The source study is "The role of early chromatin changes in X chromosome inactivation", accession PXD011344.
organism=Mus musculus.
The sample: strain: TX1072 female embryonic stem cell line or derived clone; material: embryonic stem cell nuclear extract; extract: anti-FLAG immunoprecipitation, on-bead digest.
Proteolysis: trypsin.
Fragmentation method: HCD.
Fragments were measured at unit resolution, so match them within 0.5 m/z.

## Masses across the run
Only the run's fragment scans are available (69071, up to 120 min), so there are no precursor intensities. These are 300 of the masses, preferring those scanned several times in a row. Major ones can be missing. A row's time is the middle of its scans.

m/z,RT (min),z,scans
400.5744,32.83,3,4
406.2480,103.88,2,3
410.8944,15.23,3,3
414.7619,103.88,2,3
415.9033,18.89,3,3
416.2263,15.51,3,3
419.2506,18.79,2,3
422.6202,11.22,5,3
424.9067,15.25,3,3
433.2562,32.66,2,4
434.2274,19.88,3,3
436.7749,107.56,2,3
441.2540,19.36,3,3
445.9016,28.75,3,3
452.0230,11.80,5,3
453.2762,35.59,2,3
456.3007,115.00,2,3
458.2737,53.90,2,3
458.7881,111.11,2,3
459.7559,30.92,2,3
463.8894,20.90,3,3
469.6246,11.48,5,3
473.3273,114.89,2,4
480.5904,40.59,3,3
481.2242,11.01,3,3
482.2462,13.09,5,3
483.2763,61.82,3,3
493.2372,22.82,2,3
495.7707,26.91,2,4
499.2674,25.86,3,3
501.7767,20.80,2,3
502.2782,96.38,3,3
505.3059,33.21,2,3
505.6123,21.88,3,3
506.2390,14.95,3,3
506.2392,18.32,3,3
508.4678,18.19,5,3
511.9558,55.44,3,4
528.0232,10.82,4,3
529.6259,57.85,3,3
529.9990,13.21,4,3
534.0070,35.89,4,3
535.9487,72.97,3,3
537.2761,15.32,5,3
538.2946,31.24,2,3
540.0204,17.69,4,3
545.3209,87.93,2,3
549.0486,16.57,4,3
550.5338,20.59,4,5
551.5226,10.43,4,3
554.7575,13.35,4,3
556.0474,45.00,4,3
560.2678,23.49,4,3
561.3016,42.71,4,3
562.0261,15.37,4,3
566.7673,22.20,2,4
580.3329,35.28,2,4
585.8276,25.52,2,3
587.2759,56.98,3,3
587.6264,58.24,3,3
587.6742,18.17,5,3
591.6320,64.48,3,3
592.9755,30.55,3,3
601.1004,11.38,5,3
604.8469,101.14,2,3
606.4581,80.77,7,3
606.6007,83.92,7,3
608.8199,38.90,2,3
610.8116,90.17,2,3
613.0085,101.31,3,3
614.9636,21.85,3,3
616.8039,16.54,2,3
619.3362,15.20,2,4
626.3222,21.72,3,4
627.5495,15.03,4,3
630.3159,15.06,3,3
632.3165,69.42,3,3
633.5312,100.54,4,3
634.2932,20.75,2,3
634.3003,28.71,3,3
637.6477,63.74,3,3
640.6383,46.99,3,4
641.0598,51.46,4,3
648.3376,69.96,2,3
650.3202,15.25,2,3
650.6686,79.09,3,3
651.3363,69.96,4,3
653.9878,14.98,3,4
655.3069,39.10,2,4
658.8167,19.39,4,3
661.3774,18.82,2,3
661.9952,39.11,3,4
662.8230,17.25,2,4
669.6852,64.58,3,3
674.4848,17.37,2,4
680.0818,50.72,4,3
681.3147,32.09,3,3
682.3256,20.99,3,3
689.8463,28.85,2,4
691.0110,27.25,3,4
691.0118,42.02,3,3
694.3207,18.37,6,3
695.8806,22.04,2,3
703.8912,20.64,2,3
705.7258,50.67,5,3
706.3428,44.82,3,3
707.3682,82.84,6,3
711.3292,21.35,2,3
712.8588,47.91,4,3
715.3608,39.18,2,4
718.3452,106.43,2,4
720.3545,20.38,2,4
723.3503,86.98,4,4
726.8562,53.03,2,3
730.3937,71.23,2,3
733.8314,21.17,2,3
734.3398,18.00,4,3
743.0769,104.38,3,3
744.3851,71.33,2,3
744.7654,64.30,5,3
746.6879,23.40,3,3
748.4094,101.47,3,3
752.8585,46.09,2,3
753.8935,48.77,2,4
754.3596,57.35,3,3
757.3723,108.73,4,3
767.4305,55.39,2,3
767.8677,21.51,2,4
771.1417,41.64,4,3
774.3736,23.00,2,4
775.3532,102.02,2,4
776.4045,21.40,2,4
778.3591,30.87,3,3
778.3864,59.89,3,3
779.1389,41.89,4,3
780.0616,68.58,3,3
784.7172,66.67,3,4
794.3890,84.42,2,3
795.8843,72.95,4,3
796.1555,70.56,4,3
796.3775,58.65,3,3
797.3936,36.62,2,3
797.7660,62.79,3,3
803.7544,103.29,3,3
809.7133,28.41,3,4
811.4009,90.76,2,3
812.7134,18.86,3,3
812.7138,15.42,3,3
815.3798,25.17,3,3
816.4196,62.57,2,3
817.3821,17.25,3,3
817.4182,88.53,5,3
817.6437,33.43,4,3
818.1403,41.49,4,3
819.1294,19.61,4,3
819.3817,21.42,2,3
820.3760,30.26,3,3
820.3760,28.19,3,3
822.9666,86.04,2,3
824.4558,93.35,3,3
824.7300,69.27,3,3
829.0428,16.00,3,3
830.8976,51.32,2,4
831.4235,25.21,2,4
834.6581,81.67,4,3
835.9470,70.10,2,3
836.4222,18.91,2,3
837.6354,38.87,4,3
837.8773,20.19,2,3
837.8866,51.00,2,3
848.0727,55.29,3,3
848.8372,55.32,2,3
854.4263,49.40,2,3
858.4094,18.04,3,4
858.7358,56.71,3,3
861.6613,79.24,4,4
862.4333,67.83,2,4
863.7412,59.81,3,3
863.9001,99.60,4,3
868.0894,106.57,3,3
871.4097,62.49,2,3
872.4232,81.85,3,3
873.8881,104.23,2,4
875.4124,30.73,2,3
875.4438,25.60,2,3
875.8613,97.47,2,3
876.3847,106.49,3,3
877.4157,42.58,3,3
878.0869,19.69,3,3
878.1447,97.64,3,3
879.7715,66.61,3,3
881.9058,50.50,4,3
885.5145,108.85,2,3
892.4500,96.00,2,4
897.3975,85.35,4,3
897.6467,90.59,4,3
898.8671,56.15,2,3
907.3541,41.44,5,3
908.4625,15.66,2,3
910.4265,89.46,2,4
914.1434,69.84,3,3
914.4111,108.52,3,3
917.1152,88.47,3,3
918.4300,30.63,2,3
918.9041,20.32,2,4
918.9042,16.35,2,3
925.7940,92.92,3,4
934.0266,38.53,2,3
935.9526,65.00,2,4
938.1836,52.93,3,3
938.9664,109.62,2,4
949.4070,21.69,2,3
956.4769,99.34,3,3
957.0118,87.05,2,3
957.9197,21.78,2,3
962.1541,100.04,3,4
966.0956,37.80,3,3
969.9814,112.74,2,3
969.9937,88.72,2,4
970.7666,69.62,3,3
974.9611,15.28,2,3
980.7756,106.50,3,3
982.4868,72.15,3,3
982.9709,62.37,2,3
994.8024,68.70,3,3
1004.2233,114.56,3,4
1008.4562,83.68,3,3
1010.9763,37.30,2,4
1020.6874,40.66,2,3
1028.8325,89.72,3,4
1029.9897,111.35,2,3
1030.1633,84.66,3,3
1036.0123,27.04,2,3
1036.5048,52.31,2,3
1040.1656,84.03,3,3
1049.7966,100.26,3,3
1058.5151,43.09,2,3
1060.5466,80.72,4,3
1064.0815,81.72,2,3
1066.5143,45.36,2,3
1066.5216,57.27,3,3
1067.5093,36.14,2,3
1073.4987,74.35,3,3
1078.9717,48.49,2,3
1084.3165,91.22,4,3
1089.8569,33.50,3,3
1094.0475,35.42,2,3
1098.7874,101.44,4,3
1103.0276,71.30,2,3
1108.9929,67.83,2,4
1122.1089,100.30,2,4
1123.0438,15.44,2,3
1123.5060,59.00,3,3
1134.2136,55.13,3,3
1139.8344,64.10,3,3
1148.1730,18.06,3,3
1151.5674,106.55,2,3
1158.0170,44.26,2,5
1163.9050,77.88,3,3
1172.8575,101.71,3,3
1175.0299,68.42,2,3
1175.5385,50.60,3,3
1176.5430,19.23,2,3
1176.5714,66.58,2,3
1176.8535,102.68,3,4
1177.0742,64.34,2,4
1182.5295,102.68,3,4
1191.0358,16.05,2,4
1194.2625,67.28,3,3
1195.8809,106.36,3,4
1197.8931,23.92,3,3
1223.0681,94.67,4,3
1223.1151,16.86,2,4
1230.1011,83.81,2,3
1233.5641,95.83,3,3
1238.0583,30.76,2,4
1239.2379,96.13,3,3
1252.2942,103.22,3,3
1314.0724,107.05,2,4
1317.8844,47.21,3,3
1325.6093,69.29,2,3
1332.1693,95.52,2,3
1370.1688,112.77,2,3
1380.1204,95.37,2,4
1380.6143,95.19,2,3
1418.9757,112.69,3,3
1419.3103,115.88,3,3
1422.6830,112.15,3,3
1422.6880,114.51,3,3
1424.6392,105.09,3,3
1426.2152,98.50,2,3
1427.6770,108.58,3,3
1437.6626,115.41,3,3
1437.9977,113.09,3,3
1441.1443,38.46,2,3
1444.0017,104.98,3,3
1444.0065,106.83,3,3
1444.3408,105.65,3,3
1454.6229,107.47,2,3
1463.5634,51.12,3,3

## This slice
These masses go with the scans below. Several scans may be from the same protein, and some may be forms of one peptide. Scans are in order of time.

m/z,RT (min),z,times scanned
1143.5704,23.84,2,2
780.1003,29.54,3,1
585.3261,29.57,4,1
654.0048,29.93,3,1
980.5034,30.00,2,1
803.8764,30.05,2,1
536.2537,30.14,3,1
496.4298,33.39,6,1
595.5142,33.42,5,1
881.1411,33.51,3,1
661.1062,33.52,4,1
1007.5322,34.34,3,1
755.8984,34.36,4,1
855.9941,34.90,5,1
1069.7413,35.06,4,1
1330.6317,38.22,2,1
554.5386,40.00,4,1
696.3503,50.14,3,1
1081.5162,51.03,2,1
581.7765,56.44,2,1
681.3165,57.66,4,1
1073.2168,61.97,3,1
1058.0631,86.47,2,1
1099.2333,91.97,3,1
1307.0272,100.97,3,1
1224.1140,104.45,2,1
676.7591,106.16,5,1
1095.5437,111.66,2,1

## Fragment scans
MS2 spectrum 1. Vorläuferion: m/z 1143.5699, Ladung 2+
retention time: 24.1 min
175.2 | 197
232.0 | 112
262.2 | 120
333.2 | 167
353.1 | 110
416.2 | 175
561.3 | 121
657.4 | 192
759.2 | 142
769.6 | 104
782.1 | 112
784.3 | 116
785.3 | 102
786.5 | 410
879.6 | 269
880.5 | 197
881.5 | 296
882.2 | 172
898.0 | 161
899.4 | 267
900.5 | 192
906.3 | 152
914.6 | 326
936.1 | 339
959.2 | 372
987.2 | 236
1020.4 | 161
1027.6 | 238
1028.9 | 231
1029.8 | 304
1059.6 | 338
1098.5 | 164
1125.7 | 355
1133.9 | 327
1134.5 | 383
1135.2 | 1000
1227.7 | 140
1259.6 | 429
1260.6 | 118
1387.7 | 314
Peptide call: TQGELKELQAEQQNQEVTGR
Chance of being right: 99%
Alternative assignments: none close
Source protein: Cingulin (Cgn, P59242)
Assignments: 1259.6 -> y11+, 786.5 -> b7+, 1134.5 -> precursor-H2O++, 936.1 -> y16++, 1059.6 -> y9+, 1387.7 -> y12+, 881.5 -> b8-H2O+, 879.6 -> y15++, 1027.6 -> b9+, 175.2 -> y1+, 657.4 -> b6+, 416.2 -> b4+, 333.2 -> y3+, 1098.5 -> b10+, 1227.7 -> b11+, 561.3 -> y5+, 1260.6 -> y11+ 13C, 232.0 -> y2+, 769.6 -> b7-NH3+

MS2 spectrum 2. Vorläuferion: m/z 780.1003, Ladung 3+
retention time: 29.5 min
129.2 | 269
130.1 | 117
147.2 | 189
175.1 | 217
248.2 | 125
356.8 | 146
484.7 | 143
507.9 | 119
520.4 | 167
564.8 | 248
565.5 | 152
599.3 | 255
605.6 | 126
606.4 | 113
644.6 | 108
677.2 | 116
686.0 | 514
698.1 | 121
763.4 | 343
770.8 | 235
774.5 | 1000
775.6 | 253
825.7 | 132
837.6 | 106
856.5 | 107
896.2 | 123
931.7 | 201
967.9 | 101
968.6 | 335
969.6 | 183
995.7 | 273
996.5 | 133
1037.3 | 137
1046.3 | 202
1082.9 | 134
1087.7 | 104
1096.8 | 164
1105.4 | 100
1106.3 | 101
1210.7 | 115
Peptide call: RKGVEGLIDIENPNRVAQTTK
Chance of being right: 90%
Alternative assignments: none close
Source protein: 28 kDa heat- and acid-stable phosphoprotein (Pdap1, Q3UHX2)
Assignments: 774.5 -> precursor-H2O+++, 686.0 -> y12++, 968.6 -> b9+, 995.7 -> b18++, 129.2 -> a1+ or y1-H2O+, 599.3 -> a6+, 564.8 -> y10++ or b15+++, 175.1 -> y3++, 1046.3 -> b19++, 931.7 -> b17++, 147.2 -> y1+, 969.6 -> b9+ 13C, 1096.8 -> b20++, 484.7 -> b9++, 1037.3 -> b19-H2O++, 248.2 -> y2+, 896.2 -> b16++, 698.1 -> b19+++, 507.9 -> y9++, 1210.7 -> b11+, 856.5 -> y15++, 837.6 -> b15-H2O++, 1087.7 -> b20-H2O++

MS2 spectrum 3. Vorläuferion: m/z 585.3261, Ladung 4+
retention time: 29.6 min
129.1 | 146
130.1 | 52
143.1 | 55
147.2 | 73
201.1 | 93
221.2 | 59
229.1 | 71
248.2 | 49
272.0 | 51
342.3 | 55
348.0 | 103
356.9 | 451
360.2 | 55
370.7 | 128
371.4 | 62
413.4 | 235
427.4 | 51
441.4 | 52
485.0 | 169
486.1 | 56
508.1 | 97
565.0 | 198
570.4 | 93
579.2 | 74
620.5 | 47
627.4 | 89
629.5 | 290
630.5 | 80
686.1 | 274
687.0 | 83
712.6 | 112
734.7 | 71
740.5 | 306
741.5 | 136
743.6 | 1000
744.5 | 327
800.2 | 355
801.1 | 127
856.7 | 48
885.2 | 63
Same neutral mass as scan 2, in a different charge state and at about the same time. The peaks in common include scan 2's b9++, y1+, y2+, y9++, y12++ and y15++.
Peptide call: RKGVEGLIDIENPNRVAQTTK
Chance of being right: 99%
Alternative assignments: none close
Source protein: 28 kDa heat- and acid-stable phosphoprotein (Pdap1, Q3UHX2)
Assignments: 743.6 -> y13++, 800.2 -> y14++, 740.5 -> b7+, 629.5 -> y11++, 686.1 -> y12++, 413.4 -> a4+, 565.0 -> y10++ or b15+++, 485.0 -> b9++, 129.1 -> a1+ or y1-H2O+, 741.5 -> b7+ 13C, 370.7 -> b7++, 712.6 -> a7+, 508.1 -> y9++, 570.4 -> b5+, 627.4 -> b6+, 147.2 -> y1+, 885.2 -> y16++, 221.2 -> b4++, 143.1 -> b2++, 342.3 -> b3+, 441.4 -> b4+, 427.4 -> b8++, 248.2 -> y2+, 856.7 -> y15++, 620.5 -> y11-H2O++

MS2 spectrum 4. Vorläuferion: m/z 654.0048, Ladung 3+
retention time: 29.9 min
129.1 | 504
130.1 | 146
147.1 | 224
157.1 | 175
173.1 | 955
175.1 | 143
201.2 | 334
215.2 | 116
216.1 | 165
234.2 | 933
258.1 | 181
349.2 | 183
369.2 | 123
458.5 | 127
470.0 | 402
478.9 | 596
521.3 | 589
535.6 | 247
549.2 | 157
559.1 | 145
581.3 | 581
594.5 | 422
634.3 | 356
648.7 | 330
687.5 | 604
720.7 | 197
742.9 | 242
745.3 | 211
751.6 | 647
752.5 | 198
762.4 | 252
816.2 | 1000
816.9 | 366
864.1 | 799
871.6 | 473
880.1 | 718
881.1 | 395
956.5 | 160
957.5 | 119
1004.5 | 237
Peptide call: TVDRLNKELEQIGDDSK
Chance of being right: 99%
Alternative assignments: none close
Source protein: Cingulin (Cgn, P59242)
Assignments: 173.1 -> a2+, 234.2 -> y2+, 864.1 -> b15++, 478.9 -> b8++, 521.3 -> y5+, 129.1 -> y1-H2O+, 470.0 -> b8-H2O++, 634.3 -> y6+, 201.2 -> b2+, 762.4 -> y7+, 535.6 -> b9++, 1004.5 -> y9+, 147.1 -> y1+, 745.3 -> y13++ or y7-NH3+, 720.7 -> b12++, 349.2 -> y3+, 216.1 -> y2-H2O+, 956.5 -> b8+, 549.2 -> y14+++, 175.1 -> y3++, 957.5 -> b8+ 13C

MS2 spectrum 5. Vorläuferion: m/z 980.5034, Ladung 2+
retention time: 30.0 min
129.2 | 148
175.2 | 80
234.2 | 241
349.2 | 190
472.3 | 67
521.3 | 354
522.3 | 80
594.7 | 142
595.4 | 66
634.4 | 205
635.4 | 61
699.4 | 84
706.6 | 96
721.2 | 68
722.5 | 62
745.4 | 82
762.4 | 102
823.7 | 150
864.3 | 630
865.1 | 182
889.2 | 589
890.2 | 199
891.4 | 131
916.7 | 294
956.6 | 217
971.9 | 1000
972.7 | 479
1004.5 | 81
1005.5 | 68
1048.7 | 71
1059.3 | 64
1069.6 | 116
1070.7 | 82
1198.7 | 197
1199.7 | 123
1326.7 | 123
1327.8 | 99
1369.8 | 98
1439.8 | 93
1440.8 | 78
The same neutral mass as scan 4, in a different charge state and at about the same time. The peaks in common include scan 4's b8+, b15++, y2+, y3+, y5+, y6+, y7+ and y9+.
Peptide call: TVDRLNKELEQIGDDSK
Chance of being right: 99%
Alternative assignments: none close
Source protein: Cingulin (Cgn, P59242)
Assignments: 971.9 -> precursor-H2O++, 864.3 -> b15++, 521.3 -> y5+, 234.2 -> y2+, 956.6 -> b8+, 634.4 -> y6+, 1198.7 -> b10+, 349.2 -> y3+, 129.2 -> y1-H2O+, 891.4 -> y8+, 1199.7 -> b10+ 13C, 1326.7 -> b11+, 1069.6 -> b9+, 762.4 -> y7+, 1327.8 -> b11+ 13C, 1439.8 -> b12+, 699.4 -> b6+, 1070.7 -> b9+ 13C, 1004.5 -> y9+, 522.3 -> y5+ 13C, 1440.8 -> b12+ 13C, 472.3 -> b4+, 635.4 -> y6+ 13C

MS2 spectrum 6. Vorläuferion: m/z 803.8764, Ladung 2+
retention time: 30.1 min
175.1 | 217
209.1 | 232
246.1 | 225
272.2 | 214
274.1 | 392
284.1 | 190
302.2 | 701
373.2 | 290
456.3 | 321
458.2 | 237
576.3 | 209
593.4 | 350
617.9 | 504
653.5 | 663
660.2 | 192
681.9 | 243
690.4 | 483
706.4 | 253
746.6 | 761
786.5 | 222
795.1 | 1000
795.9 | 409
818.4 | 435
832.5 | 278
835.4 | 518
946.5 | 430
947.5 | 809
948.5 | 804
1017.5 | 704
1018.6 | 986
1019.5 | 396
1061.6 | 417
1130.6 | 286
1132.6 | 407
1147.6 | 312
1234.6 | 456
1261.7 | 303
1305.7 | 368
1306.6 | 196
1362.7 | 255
Peptide call: DWASEAEKNSGGLSR
Chance of being right: 99%
Alternative assignments: none close
Source protein: Cingulin (Cgn, P59242)
Assignments: 795.1 -> precursor-H2O++, 1018.6 -> y10+, 947.5 -> y9+, 746.6 -> y14++, 302.2 -> b2+, 653.5 -> y13++, 617.9 -> y12++, 690.4 -> y7+, 1234.6 -> y12+, 818.4 -> y8+, 1019.5 -> y10+ 13C, 274.1 -> a2+, 1305.7 -> y13+, 1147.6 -> y11+, 373.2 -> b3+, 1130.6 -> y11-NH3+, 175.1 -> y1+, 576.3 -> y6+, 1306.6 -> y13+ 13C, 660.2 -> b6+, 284.1 -> b2-H2O+

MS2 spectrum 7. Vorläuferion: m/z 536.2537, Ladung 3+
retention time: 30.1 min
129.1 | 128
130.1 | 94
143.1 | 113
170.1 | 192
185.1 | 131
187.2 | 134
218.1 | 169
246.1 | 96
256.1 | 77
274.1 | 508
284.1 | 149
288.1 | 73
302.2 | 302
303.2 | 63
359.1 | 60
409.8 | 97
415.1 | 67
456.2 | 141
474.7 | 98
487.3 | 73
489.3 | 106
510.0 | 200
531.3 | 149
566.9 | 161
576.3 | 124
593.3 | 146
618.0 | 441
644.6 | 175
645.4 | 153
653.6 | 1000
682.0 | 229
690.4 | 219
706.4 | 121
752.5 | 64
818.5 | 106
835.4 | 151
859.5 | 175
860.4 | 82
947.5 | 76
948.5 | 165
The same neutral mass as scan 6, in a different charge state and at about the same time. Recurring here: that scan's b2+, y6+, y7+, y8+, y9+, y12++ and y13++.
Peptide call: DWASEAEKNSGGLSR
Chance of being right: 99%
Alternative assignments: none close
Source protein: Cingulin (Cgn, P59242)
Assignments: 653.6 -> y13++, 274.1 -> a2+, 618.0 -> y12++, 302.2 -> b2+, 690.4 -> y7+, 510.0 -> y10++, 644.6 -> y13-H2O++, 284.1 -> b2-H2O+, 576.3 -> y6+, 818.5 -> y8+, 489.3 -> y5+, 474.7 -> y9++, 409.8 -> y8++, 947.5 -> y9+, 415.1 -> y4-NH3+

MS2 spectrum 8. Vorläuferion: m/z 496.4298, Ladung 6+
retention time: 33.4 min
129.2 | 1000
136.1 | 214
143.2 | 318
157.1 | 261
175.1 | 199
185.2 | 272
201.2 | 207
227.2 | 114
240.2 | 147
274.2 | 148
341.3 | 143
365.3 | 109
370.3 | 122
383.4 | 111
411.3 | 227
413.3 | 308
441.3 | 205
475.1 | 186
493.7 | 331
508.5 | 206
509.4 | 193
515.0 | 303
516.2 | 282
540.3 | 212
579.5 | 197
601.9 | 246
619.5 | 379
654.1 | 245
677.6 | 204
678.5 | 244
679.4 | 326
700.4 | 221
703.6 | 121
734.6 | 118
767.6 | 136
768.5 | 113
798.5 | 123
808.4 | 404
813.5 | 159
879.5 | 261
Peptide call: ERELTALKGALKEEVASHDQEVEHVR
Chance of being right: 99%
Alternative assignments: none close
Source protein: Cingulin (Cgn, P59242)
Assignments: 493.7 -> precursor-H2O^6, 157.1 -> y1-H2O+, 879.5 -> y7-NH3+, 678.5 -> y18+++, 411.3 -> y3+, 700.4 -> b6+, 540.3 -> y4+, 175.1 -> y1+, 813.5 -> b7+, 274.2 -> y2+, 703.6 -> y12++

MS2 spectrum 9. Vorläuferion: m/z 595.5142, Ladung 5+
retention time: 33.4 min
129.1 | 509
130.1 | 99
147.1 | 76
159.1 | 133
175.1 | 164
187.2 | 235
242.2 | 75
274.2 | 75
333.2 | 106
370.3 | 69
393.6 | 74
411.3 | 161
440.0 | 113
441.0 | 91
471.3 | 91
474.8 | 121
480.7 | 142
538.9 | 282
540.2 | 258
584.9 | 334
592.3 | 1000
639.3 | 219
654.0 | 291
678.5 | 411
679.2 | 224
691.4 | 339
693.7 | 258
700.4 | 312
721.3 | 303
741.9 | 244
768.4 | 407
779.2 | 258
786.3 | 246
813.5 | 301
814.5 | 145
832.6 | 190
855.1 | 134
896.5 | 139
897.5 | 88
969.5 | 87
Same neutral mass as scan 8, in a different charge state and at about the same time. The peaks in common include scan 8's b6+, b7+, y1+, y2+, y3+, y4+ and y18+++.
Peptide call: ERELTALKGALKEEVASHDQEVEHVR
Chance of being right: 99%
Alternative assignments: none close
Source protein: Cingulin (Cgn, P59242)
Assignments: 678.5 -> y18+++, 768.4 -> y6+, 700.4 -> b6+, 721.3 -> y19+++, 813.5 -> b7+, 654.0 -> y11++, 693.7 -> b19+++, 540.2 -> y4+, 779.2 -> b21+++, 639.3 -> y5+, 832.6 -> y14++, 175.1 -> y1+, 411.3 -> y3+, 814.5 -> b7+ 13C, 480.7 -> b13+++, 896.5 -> y7+, 855.1 -> b23+++, 471.3 -> b8++, 897.5 -> y7+ 13C, 274.2 -> y2+

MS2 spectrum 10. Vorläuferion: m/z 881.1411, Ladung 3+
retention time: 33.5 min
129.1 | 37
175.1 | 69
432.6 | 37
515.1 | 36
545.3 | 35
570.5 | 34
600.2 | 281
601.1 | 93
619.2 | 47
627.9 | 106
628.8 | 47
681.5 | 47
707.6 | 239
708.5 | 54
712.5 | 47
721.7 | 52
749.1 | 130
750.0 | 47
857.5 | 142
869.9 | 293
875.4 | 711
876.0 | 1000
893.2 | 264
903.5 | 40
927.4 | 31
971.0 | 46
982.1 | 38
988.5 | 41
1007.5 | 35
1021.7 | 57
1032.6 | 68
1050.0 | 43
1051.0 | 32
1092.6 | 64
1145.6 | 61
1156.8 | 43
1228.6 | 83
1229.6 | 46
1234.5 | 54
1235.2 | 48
Peptide call: QALQTSQAERDTARLDKELLAQR
Chance of being right: 90%
Alternative assignments: none close
Source protein: Cingulin (Cgn, P59242)
Assignments: 875.4 -> precursor-H2O+++, 600.2 -> y5+, 893.2 -> b16++, 707.6 -> y12++, 857.5 -> y7+, 601.1 -> y5+ 13C, 1228.6 -> b11+, 175.1 -> y1+, 1021.7 -> b18++, 1234.5 -> b22++, 712.5 -> y6-NH3+, 1229.6 -> b11+ 13C

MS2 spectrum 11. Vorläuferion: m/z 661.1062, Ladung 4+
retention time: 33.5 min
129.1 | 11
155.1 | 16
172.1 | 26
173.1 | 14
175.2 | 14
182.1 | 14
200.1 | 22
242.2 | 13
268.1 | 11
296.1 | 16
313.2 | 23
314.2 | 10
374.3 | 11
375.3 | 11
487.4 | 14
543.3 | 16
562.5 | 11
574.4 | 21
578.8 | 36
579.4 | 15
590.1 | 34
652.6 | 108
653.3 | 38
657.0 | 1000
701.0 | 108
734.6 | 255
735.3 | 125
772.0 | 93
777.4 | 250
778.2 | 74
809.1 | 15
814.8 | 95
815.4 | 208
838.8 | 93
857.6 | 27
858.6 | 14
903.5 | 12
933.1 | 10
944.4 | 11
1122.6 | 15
Peptide call: QALQTSQAERDTARLDKELLAQR
Chance of being right: 98%
Alternative assignments: none close
Source protein: Cingulin (Cgn, P59242)
Assignments: 734.6 -> y19+++, 777.4 -> y20+++, 701.0 -> b13++ or y18+++, 814.8 -> y21+++, 838.8 -> y22+++, 857.6 -> y7+, 172.1 -> a2+, 313.2 -> b3+, 200.1 -> b2+, 858.6 -> y7+ 13C

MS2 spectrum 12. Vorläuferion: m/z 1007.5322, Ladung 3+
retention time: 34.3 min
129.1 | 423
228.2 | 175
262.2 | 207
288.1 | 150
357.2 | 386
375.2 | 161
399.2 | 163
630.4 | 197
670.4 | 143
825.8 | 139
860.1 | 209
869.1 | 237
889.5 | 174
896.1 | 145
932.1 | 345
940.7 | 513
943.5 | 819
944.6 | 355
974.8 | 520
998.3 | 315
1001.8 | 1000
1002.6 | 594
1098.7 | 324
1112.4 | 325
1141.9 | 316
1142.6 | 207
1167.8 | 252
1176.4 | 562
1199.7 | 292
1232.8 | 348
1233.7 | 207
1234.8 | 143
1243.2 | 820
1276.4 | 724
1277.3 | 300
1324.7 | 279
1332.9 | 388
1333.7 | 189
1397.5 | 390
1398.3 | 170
Peptide call: VKELSIQIDDERQHVNDQKDQLTLR
Chance of being right: 99%
Alternative assignments: none close
Source protein: Cingulin (Cgn, P59242)
Assignments: 1001.8 -> y8+, 1276.4 -> y21++, 1002.6 -> y8+ 13C, 1176.4 -> y19++, 974.8 -> y24+++, 940.7 -> y15++, 1397.5 -> y23++, 1332.9 -> y22++, 357.2 -> b3+, 1232.8 -> y20++, 1112.4 -> y18++, 1141.9 -> b10+, 998.3 -> y16++, 630.4 -> y5+, 228.2 -> b2+, 288.1 -> y2+, 896.1 -> b15++, 670.4 -> b6+

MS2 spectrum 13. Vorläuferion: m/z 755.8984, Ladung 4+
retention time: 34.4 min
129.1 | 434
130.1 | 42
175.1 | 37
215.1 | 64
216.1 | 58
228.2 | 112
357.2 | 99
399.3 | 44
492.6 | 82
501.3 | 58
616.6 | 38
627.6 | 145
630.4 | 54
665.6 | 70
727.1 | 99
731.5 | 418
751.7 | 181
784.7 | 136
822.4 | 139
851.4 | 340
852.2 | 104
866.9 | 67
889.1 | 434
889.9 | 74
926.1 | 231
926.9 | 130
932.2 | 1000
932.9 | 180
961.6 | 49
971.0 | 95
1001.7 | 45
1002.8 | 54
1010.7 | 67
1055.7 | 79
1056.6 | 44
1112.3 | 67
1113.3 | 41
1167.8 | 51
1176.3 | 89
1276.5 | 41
The same neutral mass as scan 12, in a different charge state and at about the same time. Shared peaks include that scan's b2+, b3+, y5+, y8+, y18++, y19++ and y21++.
Peptide call: VKELSIQIDDERQHVNDQKDQLTLR
Chance of being right: 99%
Alternative assignments: none close
Source protein: Cingulin (Cgn, P59242)
Assignments: 932.2 -> y23+++, 889.1 -> y22+++, 851.4 -> y21+++, 751.7 -> precursor-H2O++++, 627.6 -> y15+++, 822.4 -> y20+++, 784.7 -> y19+++, 228.2 -> b2+, 357.2 -> b3+, 1176.3 -> y19++, 1055.7 -> y17++, 1112.3 -> y18++, 866.9 -> y14-H2O++, 1010.7 -> b17++, 501.3 -> y8++, 630.4 -> y5+, 1001.7 -> y8+, 1276.5 -> y21++, 175.1 -> y1+

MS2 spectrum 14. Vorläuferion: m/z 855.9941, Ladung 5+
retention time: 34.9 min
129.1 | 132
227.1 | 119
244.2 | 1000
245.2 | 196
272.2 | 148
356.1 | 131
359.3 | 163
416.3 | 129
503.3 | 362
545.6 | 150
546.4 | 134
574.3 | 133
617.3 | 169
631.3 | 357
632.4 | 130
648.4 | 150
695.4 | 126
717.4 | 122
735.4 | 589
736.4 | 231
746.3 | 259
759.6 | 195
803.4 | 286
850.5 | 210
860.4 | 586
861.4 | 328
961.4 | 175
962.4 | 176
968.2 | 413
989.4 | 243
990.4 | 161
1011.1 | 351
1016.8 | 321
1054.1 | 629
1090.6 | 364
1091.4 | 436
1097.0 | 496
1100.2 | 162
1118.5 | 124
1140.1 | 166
Peptide call: VRQYTSPEEIDAQLQAEKQKANEEDEQEEGGDGASGDPK
Chance of being right: 99%
Alternative assignments: none close
Source protein: 28 kDa heat- and acid-stable phosphoprotein (Pdap1, Q3UHX2)
Assignments: 244.2 -> y2+, 735.4 -> b6+, 860.4 -> y10+, 968.2 -> b25+++, 1090.6 -> b9+, 503.3 -> y5+, 631.3 -> y7+, 1011.1 -> b26+++, 861.4 -> y10+ 13C, 803.4 -> y9+, 746.3 -> y8+, 989.4 -> y11+, 736.4 -> b6+ 13C, 759.6 -> b13++, 961.4 -> b8+, 359.3 -> y3+, 990.4 -> y11+ 13C, 545.6 -> b9++, 648.4 -> b5+, 574.3 -> y6+, 632.4 -> y7+ 13C, 416.3 -> y4+, 695.4 -> b12++, 1118.5 -> y12+, 717.4 -> b6-H2O+, 227.1 -> y2-NH3+

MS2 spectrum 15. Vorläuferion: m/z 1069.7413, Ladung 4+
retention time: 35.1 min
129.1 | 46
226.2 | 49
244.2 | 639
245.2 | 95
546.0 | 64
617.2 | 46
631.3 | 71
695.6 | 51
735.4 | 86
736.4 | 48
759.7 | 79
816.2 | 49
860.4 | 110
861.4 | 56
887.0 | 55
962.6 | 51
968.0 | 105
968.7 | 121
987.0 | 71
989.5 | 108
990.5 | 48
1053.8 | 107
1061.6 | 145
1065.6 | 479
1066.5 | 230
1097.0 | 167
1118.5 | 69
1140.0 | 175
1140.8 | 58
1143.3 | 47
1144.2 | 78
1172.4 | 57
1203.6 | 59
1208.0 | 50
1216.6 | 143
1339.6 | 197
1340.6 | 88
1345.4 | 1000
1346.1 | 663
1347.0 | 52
Same neutral mass as scan 14, in a different charge state and at about the same time. Recurring here: that scan's b6+, b9++, b12++, y2+, y10+, y11+ and y12+.
Peptide call: VRQYTSPEEIDAQLQAEKQKANEEDEQEEGGDGASGDPK
Chance of being right: 90%
Alternative assignments: none close
Source protein: 28 kDa heat- and acid-stable phosphoprotein (Pdap1, Q3UHX2)
Assignments: 1345.4 -> b37+++, 244.2 -> y2+, 1140.0 -> b29+++, 860.4 -> y10+, 989.5 -> y11+, 1053.8 -> b27+++, 735.4 -> b6+, 987.0 -> y28+++, 1118.5 -> y12+, 546.0 -> b9++, 1203.6 -> b10+, 861.4 -> y10+ 13C, 695.6 -> b12++, 1208.0 -> b21++, 226.2 -> y2-H2O+, 990.5 -> y11+ 13C, 736.4 -> b6+ 13C, 129.1 -> y1-H2O+

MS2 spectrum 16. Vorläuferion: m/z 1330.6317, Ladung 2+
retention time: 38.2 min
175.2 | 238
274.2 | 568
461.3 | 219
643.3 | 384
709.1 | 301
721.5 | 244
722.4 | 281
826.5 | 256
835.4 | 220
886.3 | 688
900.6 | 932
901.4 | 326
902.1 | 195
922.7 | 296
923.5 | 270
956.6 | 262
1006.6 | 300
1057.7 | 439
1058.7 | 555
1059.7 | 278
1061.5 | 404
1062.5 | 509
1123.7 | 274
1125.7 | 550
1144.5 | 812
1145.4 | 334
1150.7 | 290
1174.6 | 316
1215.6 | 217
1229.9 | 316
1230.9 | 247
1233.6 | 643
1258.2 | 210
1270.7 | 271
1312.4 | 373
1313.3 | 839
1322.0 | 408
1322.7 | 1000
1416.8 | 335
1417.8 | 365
Peptide call: GGNNRGSPGALSSDSELPENPYSQVK
Chance of being right: 90%
Alternative assignments: none close
Source protein: Cingulin (Cgn, P59242)
Assignments: 1322.0 -> precursor-H2O++, 1061.5 -> y9+, 643.3 -> b7+, 1174.6 -> y10+, 1150.7 -> y22-H2O++, 722.4 -> b8-H2O+, 1270.7 -> b14+, 721.5 -> y6+, 835.4 -> y7+, 461.3 -> y4+

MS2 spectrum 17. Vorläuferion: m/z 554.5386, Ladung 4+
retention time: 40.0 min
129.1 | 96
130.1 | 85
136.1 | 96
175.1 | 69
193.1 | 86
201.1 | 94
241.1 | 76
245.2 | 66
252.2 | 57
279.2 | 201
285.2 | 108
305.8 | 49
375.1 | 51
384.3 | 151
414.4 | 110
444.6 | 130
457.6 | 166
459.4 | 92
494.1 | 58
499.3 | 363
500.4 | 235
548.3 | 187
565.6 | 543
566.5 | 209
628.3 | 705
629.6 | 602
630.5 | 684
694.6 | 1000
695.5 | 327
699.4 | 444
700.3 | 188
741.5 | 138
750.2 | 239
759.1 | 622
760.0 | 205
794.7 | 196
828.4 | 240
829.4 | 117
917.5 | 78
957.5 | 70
Peptide call: RQVDEAEEEIERLDSLRK
Chance of being right: 99%
Alternative assignments: none close
Source protein: Cingulin (Cgn, P59242)
Assignments: 694.6 -> y11++, 628.3 -> b5+, 759.1 -> y12++, 629.6 -> y10++, 565.6 -> y9++, 699.4 -> b6+, 499.3 -> b4+, 828.4 -> b7+, 750.2 -> y12-H2O++, 794.7 -> y13++, 700.3 -> b6+ 13C, 384.3 -> b3+, 444.6 -> y7++, 829.4 -> b7+ 13C, 285.2 -> b2+, 129.1 -> a1+ or y1-H2O+, 957.5 -> b8+, 252.2 -> y4++

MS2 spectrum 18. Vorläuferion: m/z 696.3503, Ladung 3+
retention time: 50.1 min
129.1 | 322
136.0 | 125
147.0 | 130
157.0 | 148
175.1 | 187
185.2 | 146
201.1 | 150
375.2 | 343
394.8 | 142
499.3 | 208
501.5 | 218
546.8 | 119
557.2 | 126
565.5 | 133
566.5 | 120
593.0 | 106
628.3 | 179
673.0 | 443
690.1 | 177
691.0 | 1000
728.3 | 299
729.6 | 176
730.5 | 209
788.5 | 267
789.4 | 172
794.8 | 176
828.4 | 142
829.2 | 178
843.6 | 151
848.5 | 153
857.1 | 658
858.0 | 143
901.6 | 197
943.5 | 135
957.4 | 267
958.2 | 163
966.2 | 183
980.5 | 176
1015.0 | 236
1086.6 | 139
Compared with scan 17, the neutral mass is about 128.10 Da lighter. Recurring here: that scan's b4+, b5+, b7+ and b8+. Moved by the same mass, divided by the ion's charge: scan 17's y9++ to 501.5 (y8++ here), y13++ to 730.5 (y12++ here).
Peptide call: RQVDEAEEEIERLDSLR
Chance of being right: 99%
Alternative assignments: none close
Source protein: Cingulin (Cgn, P59242)
Assignments: 857.1 -> b14++, 375.2 -> y3+, 129.1 -> a1+, 957.4 -> b8+, 501.5 -> y8++, 730.5 -> y12++, 499.3 -> b4+, 175.1 -> y1+, 966.2 -> y16++, 628.3 -> b5+, 794.8 -> y13++, 958.2 -> b8+ 13C, 843.6 -> y14-H2O++, 157.0 -> y1-H2O+, 828.4 -> b7+, 1086.6 -> b9+

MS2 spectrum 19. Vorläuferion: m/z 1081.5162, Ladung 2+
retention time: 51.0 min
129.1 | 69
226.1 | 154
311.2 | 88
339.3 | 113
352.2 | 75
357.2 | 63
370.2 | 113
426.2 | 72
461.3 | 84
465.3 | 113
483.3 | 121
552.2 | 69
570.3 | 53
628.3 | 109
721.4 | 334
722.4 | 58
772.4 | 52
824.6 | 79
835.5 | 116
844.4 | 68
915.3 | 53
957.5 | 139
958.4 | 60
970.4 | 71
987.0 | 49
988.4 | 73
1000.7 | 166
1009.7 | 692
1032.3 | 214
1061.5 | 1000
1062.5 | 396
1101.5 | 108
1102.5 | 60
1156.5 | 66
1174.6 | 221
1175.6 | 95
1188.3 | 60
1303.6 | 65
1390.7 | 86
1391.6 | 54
Compared with scan 16, this peptide measures about 498.23 Da lighter. Shared peaks include that scan's y4+, y6+, y7+, y9+ and y10+. Shifted by that mass: that scan's b14+ to 772.4 (b9+ here).
Peptide call: GSPGALSSDSELPENPYSQVK
Chance of being right: 99%
Alternative assignments: none close
Source protein: Cingulin (Cgn, P59242)
Assignments: 1061.5 -> y9+, 1009.7 -> y19++, 1062.5 -> y9+ 13C, 721.4 -> y6+, 1174.6 -> y10+, 1000.7 -> y19-H2O++, 483.3 -> b6+, 835.5 -> y7+, 370.2 -> b5+, 465.3 -> b6-H2O+, 1101.5 -> b12+, 1175.6 -> y10+ 13C, 1390.7 -> y12+, 461.3 -> y4+, 352.2 -> b5-H2O+, 988.4 -> b11+, 970.4 -> b11-H2O+, 129.1 -> y1-H2O+, 552.2 -> b7-H2O+, 1156.5 -> y10-H2O+, 1303.6 -> y11+, 357.2 -> y3-NH3+, 1102.5 -> b12+ 13C, 722.4 -> y6+ 13C, 1391.6 -> y12+ 13C, 570.3 -> b7+, 772.4 -> b9+

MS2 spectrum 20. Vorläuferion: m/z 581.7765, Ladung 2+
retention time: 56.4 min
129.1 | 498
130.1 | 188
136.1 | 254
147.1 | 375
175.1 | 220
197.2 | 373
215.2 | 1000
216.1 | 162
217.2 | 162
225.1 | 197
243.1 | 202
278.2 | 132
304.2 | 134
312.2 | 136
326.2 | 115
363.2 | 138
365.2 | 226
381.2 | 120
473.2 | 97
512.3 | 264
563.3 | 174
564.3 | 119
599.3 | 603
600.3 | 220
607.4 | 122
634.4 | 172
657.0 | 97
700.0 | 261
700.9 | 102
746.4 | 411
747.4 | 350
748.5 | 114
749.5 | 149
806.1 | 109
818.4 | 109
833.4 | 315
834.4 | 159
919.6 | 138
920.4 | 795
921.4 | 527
Peptide call: ELSSFSFSMK
Chance of being right: 99%
Alternative assignments: none close
Source protein: Rho GTPase-activating protein 7 (Dlc1, Q9R0Z9)
Assignments: 215.2 -> a2+, 920.4 -> y8+, 599.3 -> y5+, 921.4 -> y8+ 13C, 129.1 -> y1-H2O+, 746.4 -> y6+, 147.1 -> y1+, 833.4 -> y7+, 512.3 -> y4+, 365.2 -> y3+, 600.3 -> y5+ 13C, 243.1 -> b2+, 225.1 -> b2-H2O+, 834.4 -> y7+ 13C, 312.2 -> b3-H2O+, 278.2 -> y2+

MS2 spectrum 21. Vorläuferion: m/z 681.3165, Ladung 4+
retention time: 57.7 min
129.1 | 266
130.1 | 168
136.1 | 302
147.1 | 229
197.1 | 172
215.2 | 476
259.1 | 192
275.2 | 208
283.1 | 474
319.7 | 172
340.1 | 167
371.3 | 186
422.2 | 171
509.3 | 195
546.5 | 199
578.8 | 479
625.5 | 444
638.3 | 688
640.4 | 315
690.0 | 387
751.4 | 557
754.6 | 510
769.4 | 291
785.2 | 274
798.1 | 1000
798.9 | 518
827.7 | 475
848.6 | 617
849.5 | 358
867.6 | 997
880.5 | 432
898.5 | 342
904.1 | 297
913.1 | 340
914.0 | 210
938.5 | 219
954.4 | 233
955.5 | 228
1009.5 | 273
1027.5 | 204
Peptide call: ELQRELEETSEETGHWQSMFQK
Chance of being right: 99%
Alternative assignments: none close
Source protein: Cingulin (Cgn, P59242)
Assignments: 798.1 -> y13++, 638.3 -> b5-H2O+, 848.6 -> y14++, 751.4 -> b6-H2O+ or y6-NH3+, 754.6 -> y12++, 215.2 -> a2+, 827.7 -> y20+++, 625.5 -> y10++, 880.5 -> b7-H2O+, 690.0 -> y11++, 898.5 -> b7+, 913.1 -> y15++, 640.4 -> y5+, 904.1 -> y15-H2O++, 769.4 -> b6+, 1009.5 -> b8-H2O+, 129.1 -> y1-H2O+, 954.4 -> y7+, 147.1 -> y1+, 275.2 -> y2+, 1027.5 -> b8+, 546.5 -> y8++, 509.3 -> b4-H2O+, 371.3 -> b3+, 422.2 -> y3+

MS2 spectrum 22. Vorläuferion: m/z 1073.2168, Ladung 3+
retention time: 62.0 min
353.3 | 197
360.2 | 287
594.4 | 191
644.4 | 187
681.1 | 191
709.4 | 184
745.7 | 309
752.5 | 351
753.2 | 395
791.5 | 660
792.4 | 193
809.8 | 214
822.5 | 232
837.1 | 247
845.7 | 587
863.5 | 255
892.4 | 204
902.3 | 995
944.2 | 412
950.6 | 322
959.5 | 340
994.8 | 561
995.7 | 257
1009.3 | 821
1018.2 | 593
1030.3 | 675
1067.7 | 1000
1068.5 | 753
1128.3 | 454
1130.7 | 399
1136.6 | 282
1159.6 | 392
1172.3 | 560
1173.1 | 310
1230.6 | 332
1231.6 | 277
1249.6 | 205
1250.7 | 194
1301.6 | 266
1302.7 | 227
Peptide call: VHRLEVEKQQLEEALNAAQEEEGNLAAAK
Chance of being right: 90%
Alternative assignments: none close
Source protein: Cingulin (Cgn, P59242)
Assignments: 902.3 -> y9+ or b15++, 1030.3 -> b18++, 845.7 -> b14++, 994.8 -> b17++ or y27+++, 1159.6 -> y11+, 1230.6 -> y12+, 745.7 -> b12++, 360.2 -> y4+, 1231.6 -> y12+ 13C, 1301.6 -> y13+, 863.5 -> b7+, 1302.7 -> y13+ 13C, 809.8 -> b13++ or b21-H2O+++, 681.1 -> b11++, 644.4 -> y7+

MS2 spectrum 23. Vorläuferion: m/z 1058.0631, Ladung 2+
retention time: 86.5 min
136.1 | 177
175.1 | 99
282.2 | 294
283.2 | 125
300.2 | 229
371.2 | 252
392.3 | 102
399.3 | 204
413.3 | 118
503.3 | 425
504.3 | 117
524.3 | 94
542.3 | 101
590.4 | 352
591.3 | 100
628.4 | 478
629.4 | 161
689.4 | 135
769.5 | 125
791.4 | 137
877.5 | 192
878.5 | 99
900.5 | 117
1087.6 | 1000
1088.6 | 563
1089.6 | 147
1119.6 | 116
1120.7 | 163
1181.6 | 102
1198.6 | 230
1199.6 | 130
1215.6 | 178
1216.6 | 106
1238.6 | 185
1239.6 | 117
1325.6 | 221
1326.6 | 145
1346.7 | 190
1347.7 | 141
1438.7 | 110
Peptide call: VSLVLEQMQPLGMVSPASTK
Chance of being right: 90%
Alternative assignments: none close
Source protein: Cingulin (Cgn, P59242)
Assignments: 1087.6 -> y11+, 1088.6 -> y11+ 13C, 503.3 -> y5+, 590.4 -> y6+, 282.2 -> b3-H2O+, 371.2 -> a4+, 1198.6 -> y12-NH3+, 300.2 -> b3+, 399.3 -> b4+, 877.5 -> y9+, 1346.7 -> y13+, 1215.6 -> y12+, 1347.7 -> y13+ 13C, 689.4 -> y7+, 1199.6 -> y12-NH3+ 13C, 769.5 -> b7+, 504.3 -> y5+ 13C, 900.5 -> b8+, 1216.6 -> y12+ 13C, 591.3 -> y6+ 13C, 878.5 -> y9+ 13C

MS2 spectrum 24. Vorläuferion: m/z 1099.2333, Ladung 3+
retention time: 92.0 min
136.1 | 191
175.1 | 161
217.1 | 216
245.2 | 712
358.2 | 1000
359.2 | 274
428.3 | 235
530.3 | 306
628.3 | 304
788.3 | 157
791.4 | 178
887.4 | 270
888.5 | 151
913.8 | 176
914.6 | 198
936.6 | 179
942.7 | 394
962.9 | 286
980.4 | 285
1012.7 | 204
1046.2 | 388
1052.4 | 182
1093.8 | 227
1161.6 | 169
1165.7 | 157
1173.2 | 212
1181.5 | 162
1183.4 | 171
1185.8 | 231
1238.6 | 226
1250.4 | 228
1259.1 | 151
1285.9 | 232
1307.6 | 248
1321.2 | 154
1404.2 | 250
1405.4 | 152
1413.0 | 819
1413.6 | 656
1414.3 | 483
Peptide call: MLLLPSAAEGQGTAITHALTSASSVCQ[+0.9840]VEPVGR
Chance of being right: 55%
Alternative assignments: MLLLPSAAEGQGTAITHALTSASSVCQVEPVGR at M+1, probability 20%
Source protein: DnaJ homolog subfamily C member 2 (Dnajc2, P54103), if the peptide is right
Assignments (first sequence): 358.2 -> b3+, 1413.0 -> y29++, 245.2 -> b2+, 942.7 -> y29+++, 359.2 -> b3+ 13C, 1404.2 -> y29-H2O++, 428.3 -> y4+, 1285.9 -> y26++, 1185.8 -> y24++, 1250.4 -> y25++, 217.1 -> a2+, 1161.6 -> y11+, 175.1 -> y1+

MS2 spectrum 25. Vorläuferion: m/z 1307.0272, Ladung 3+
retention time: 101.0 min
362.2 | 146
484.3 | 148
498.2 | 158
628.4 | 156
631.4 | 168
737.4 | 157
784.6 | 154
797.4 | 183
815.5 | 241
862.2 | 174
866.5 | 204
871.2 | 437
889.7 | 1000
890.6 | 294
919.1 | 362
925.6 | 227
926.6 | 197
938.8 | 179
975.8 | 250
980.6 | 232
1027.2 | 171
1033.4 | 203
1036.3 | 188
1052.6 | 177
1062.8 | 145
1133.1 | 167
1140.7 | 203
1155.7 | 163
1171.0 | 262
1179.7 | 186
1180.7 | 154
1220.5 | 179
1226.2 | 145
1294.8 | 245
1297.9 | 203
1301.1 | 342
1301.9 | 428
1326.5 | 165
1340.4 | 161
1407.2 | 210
Peptide call: STSLLELAPKPTSSINTIDTAPLSSVDSLINKFDSQK at M+1
Chance of being right: 85%
Alternative assignments: none close
Source protein: Cingulin (Cgn, P59242)
Assignments: 889.7 -> y16++, 871.2 -> b17++, 1301.1 -> precursor-H2O+++, 975.8 -> y18++, 1294.8 -> y11+, 815.5 -> b8+, 866.5 -> y7+, 1033.4 -> y19++, 1179.7 -> y10+, 797.4 -> b8-H2O+, 631.4 -> b6+, 784.6 -> y14++, 1180.7 -> y10+ 13C, 484.3 -> b5-H2O+, 362.2 -> y3+

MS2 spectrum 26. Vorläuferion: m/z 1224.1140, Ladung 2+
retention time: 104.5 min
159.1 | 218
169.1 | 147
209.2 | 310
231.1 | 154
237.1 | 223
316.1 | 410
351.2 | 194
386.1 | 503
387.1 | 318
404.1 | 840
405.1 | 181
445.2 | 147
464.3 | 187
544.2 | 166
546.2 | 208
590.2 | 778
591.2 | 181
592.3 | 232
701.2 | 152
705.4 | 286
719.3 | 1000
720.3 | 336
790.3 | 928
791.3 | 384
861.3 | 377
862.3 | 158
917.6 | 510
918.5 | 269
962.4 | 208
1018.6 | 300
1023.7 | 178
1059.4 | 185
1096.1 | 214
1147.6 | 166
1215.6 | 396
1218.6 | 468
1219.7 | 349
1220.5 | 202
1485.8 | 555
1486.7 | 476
Peptide call: [+42.0106]-MTEWEAATPAVAETPDIKLFGK
Chance of being right: 99%
Alternative assignments: none close
Source protein: Small ribosomal subunit protein uS7 (Rps5, P97461)
Assignments: 719.3 -> b5+, 790.3 -> b6+, 404.1 -> b3+, 590.2 -> b4+, 1485.8 -> y14+, 917.6 -> y8+, 386.1 -> b3-H2O+, 1486.7 -> y14+ 13C, 1218.6 -> y11+, 791.3 -> b6+ 13C, 861.3 -> b7+, 1219.7 -> y11+ 13C, 720.3 -> b5+ 13C, 1018.6 -> y9+, 705.4 -> y6+, 918.5 -> y8+ 13C, 592.3 -> y5+, 159.1 -> imm W, 962.4 -> b8+, 351.2 -> y3+, 464.3 -> y4+, 1059.4 -> b9+, 405.1 -> b3+ 13C, 591.2 -> b4+ 13C, 1147.6 -> y10+, 862.3 -> b7+ 13C, 701.2 -> b5-H2O+

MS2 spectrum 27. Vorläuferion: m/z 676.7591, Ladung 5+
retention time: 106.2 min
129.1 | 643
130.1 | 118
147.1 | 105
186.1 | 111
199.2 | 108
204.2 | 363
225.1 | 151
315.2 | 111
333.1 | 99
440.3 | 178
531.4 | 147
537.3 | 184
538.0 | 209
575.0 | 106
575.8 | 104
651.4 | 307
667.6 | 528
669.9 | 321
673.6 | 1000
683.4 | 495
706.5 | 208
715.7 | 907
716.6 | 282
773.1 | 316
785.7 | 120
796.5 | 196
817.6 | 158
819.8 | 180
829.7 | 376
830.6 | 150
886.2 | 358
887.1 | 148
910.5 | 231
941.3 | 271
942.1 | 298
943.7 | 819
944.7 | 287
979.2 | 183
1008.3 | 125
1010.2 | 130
Peptide call: HSQSPDSGKESLLKDLLDTRELLEELLEGK
Chance of being right: 99%
Alternative assignments: none close
Source protein: Cingulin (Cgn, P59242)
Assignments: 673.6 -> precursor-H2O^5, 715.7 -> y12++, 943.7 -> y16++, 129.1 -> y1-H2O+, 829.7 -> y14++, 204.2 -> y2+, 886.2 -> y15++, 773.1 -> y13++, 651.4 -> b18+++, 941.3 -> b25+++, 796.5 -> b15-H2O++ or b8+, 537.3 -> b5+, 979.2 -> b26+++, 819.8 -> y21+++, 440.3 -> b4+, 817.6 -> y7+, 225.1 -> b2+, 1010.2 -> y27+++, 186.1 -> y2-H2O+, 315.2 -> y3-H2O+, 147.1 -> y1+, 333.1 -> y3+

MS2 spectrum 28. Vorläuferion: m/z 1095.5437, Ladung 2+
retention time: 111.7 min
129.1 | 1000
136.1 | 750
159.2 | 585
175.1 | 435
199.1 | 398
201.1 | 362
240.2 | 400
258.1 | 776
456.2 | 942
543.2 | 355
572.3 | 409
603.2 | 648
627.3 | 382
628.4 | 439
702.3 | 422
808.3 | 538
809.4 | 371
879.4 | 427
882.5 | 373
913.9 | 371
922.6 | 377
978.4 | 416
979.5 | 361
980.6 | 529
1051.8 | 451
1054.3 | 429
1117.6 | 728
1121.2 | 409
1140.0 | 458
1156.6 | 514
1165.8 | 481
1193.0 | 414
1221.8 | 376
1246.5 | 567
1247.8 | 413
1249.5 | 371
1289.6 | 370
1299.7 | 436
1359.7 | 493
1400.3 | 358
Peptide call: [-17.0265]-QSGEAFVELESEDDVKLALK
Chance of being right: 90%
Alternative assignments: none close
Source protein: Heterogeneous nuclear ribonucleoprotein F (Hnrnpf, Q9Z2X1)
Assignments: 129.1 -> y1-H2O+, 456.2 -> b5+, 1117.6 -> y10+, 603.2 -> b6+, 1246.5 -> y11+, 1359.7 -> y12+, 702.3 -> b7+, 572.3 -> y5+, 199.1 -> b2+, 1289.6 -> b12+

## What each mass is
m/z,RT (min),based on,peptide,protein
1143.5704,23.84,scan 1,TQGELKELQAEQQNQEVTGR,Cgn
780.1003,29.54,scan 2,RKGVEGLIDIENPNRVAQTTK,Pdap1
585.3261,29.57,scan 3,RKGVEGLIDIENPNRVAQTTK,Pdap1
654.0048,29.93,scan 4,TVDRLNKELEQIGDDSK,Cgn
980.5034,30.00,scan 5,TVDRLNKELEQIGDDSK,Cgn
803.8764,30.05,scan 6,DWASEAEKNSGGLSR,Cgn
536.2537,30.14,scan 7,DWASEAEKNSGGLSR,Cgn
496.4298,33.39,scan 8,ERELTALKGALKEEVASHDQEVEHVR,Cgn
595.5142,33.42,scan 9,ERELTALKGALKEEVASHDQEVEHVR,Cgn
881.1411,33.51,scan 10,QALQTSQAERDTARLDKELLAQR,Cgn
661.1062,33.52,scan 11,QALQTSQAERDTARLDKELLAQR,Cgn
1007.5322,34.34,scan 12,VKELSIQIDDERQHVNDQKDQLTLR,Cgn
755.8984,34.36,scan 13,VKELSIQIDDERQHVNDQKDQLTLR,Cgn
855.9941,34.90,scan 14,VRQYTSPEEIDAQLQAEKQKANEEDEQEEGGDGASGDPK,Pdap1
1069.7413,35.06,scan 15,VRQYTSPEEIDAQLQAEKQKANEEDEQEEGGDGASGDPK,Pdap1
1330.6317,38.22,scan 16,GGNNRGSPGALSSDSELPENPYSQVK,Cgn
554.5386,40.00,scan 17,RQVDEAEEEIERLDSLRK,Cgn
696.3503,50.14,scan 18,RQVDEAEEEIERLDSLR,Cgn
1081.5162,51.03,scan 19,GSPGALSSDSELPENPYSQVK,Cgn
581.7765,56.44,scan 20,ELSSFSFSMK,Dlc1
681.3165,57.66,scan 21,ELQRELEETSEETGHWQSMFQK,Cgn
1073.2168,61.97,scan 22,VHRLEVEKQQLEEALNAAQEEEGNLAAAK,Cgn
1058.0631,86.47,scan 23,VSLVLEQMQPLGMVSPASTK,Cgn
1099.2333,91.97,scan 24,MLLLPSAAEGQGTAITHALTSASSVCQ[+0.9840]VEPVGR (uncertain),"Dnajc2, if the peptide is right"
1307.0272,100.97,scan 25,STSLLELAPKPTSSINTIDTAPLSSVDSLINKFDSQK at M+1,Cgn
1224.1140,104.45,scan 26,[+42.0106]-MTEWEAATPAVAETPDIKLFGK,Rps5
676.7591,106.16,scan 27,HSQSPDSGKESLLKDLLDTRELLEELLEGK,Cgn
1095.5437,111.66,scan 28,[-17.0265]-QSGEAFVELESEDDVKLALK,Hnrnpf

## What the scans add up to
- Scans 1, 4, 5, 6, 7, 8, 9, 10, 11, 12, 13, 16, 17, 18, 19, 21, 22, 23, 25 and 27: 15 peptides of Cingulin (Cgn, P59242). These scans cover residues 78-103, 147-183, 325-344, 442-471, 482-507, 544-565, 625-644, 755-783, 838-854, 884-898, 908-930, 1070-1094 and 1100-1117 of its 1191 residues.
- Scans 2, 3, 14 and 15: 2 peptides of 28 kDa heat- and acid-stable phosphoprotein (Pdap1, Q3UHX2). These scans cover residues 14-52 and 74-94 of its 181 residues.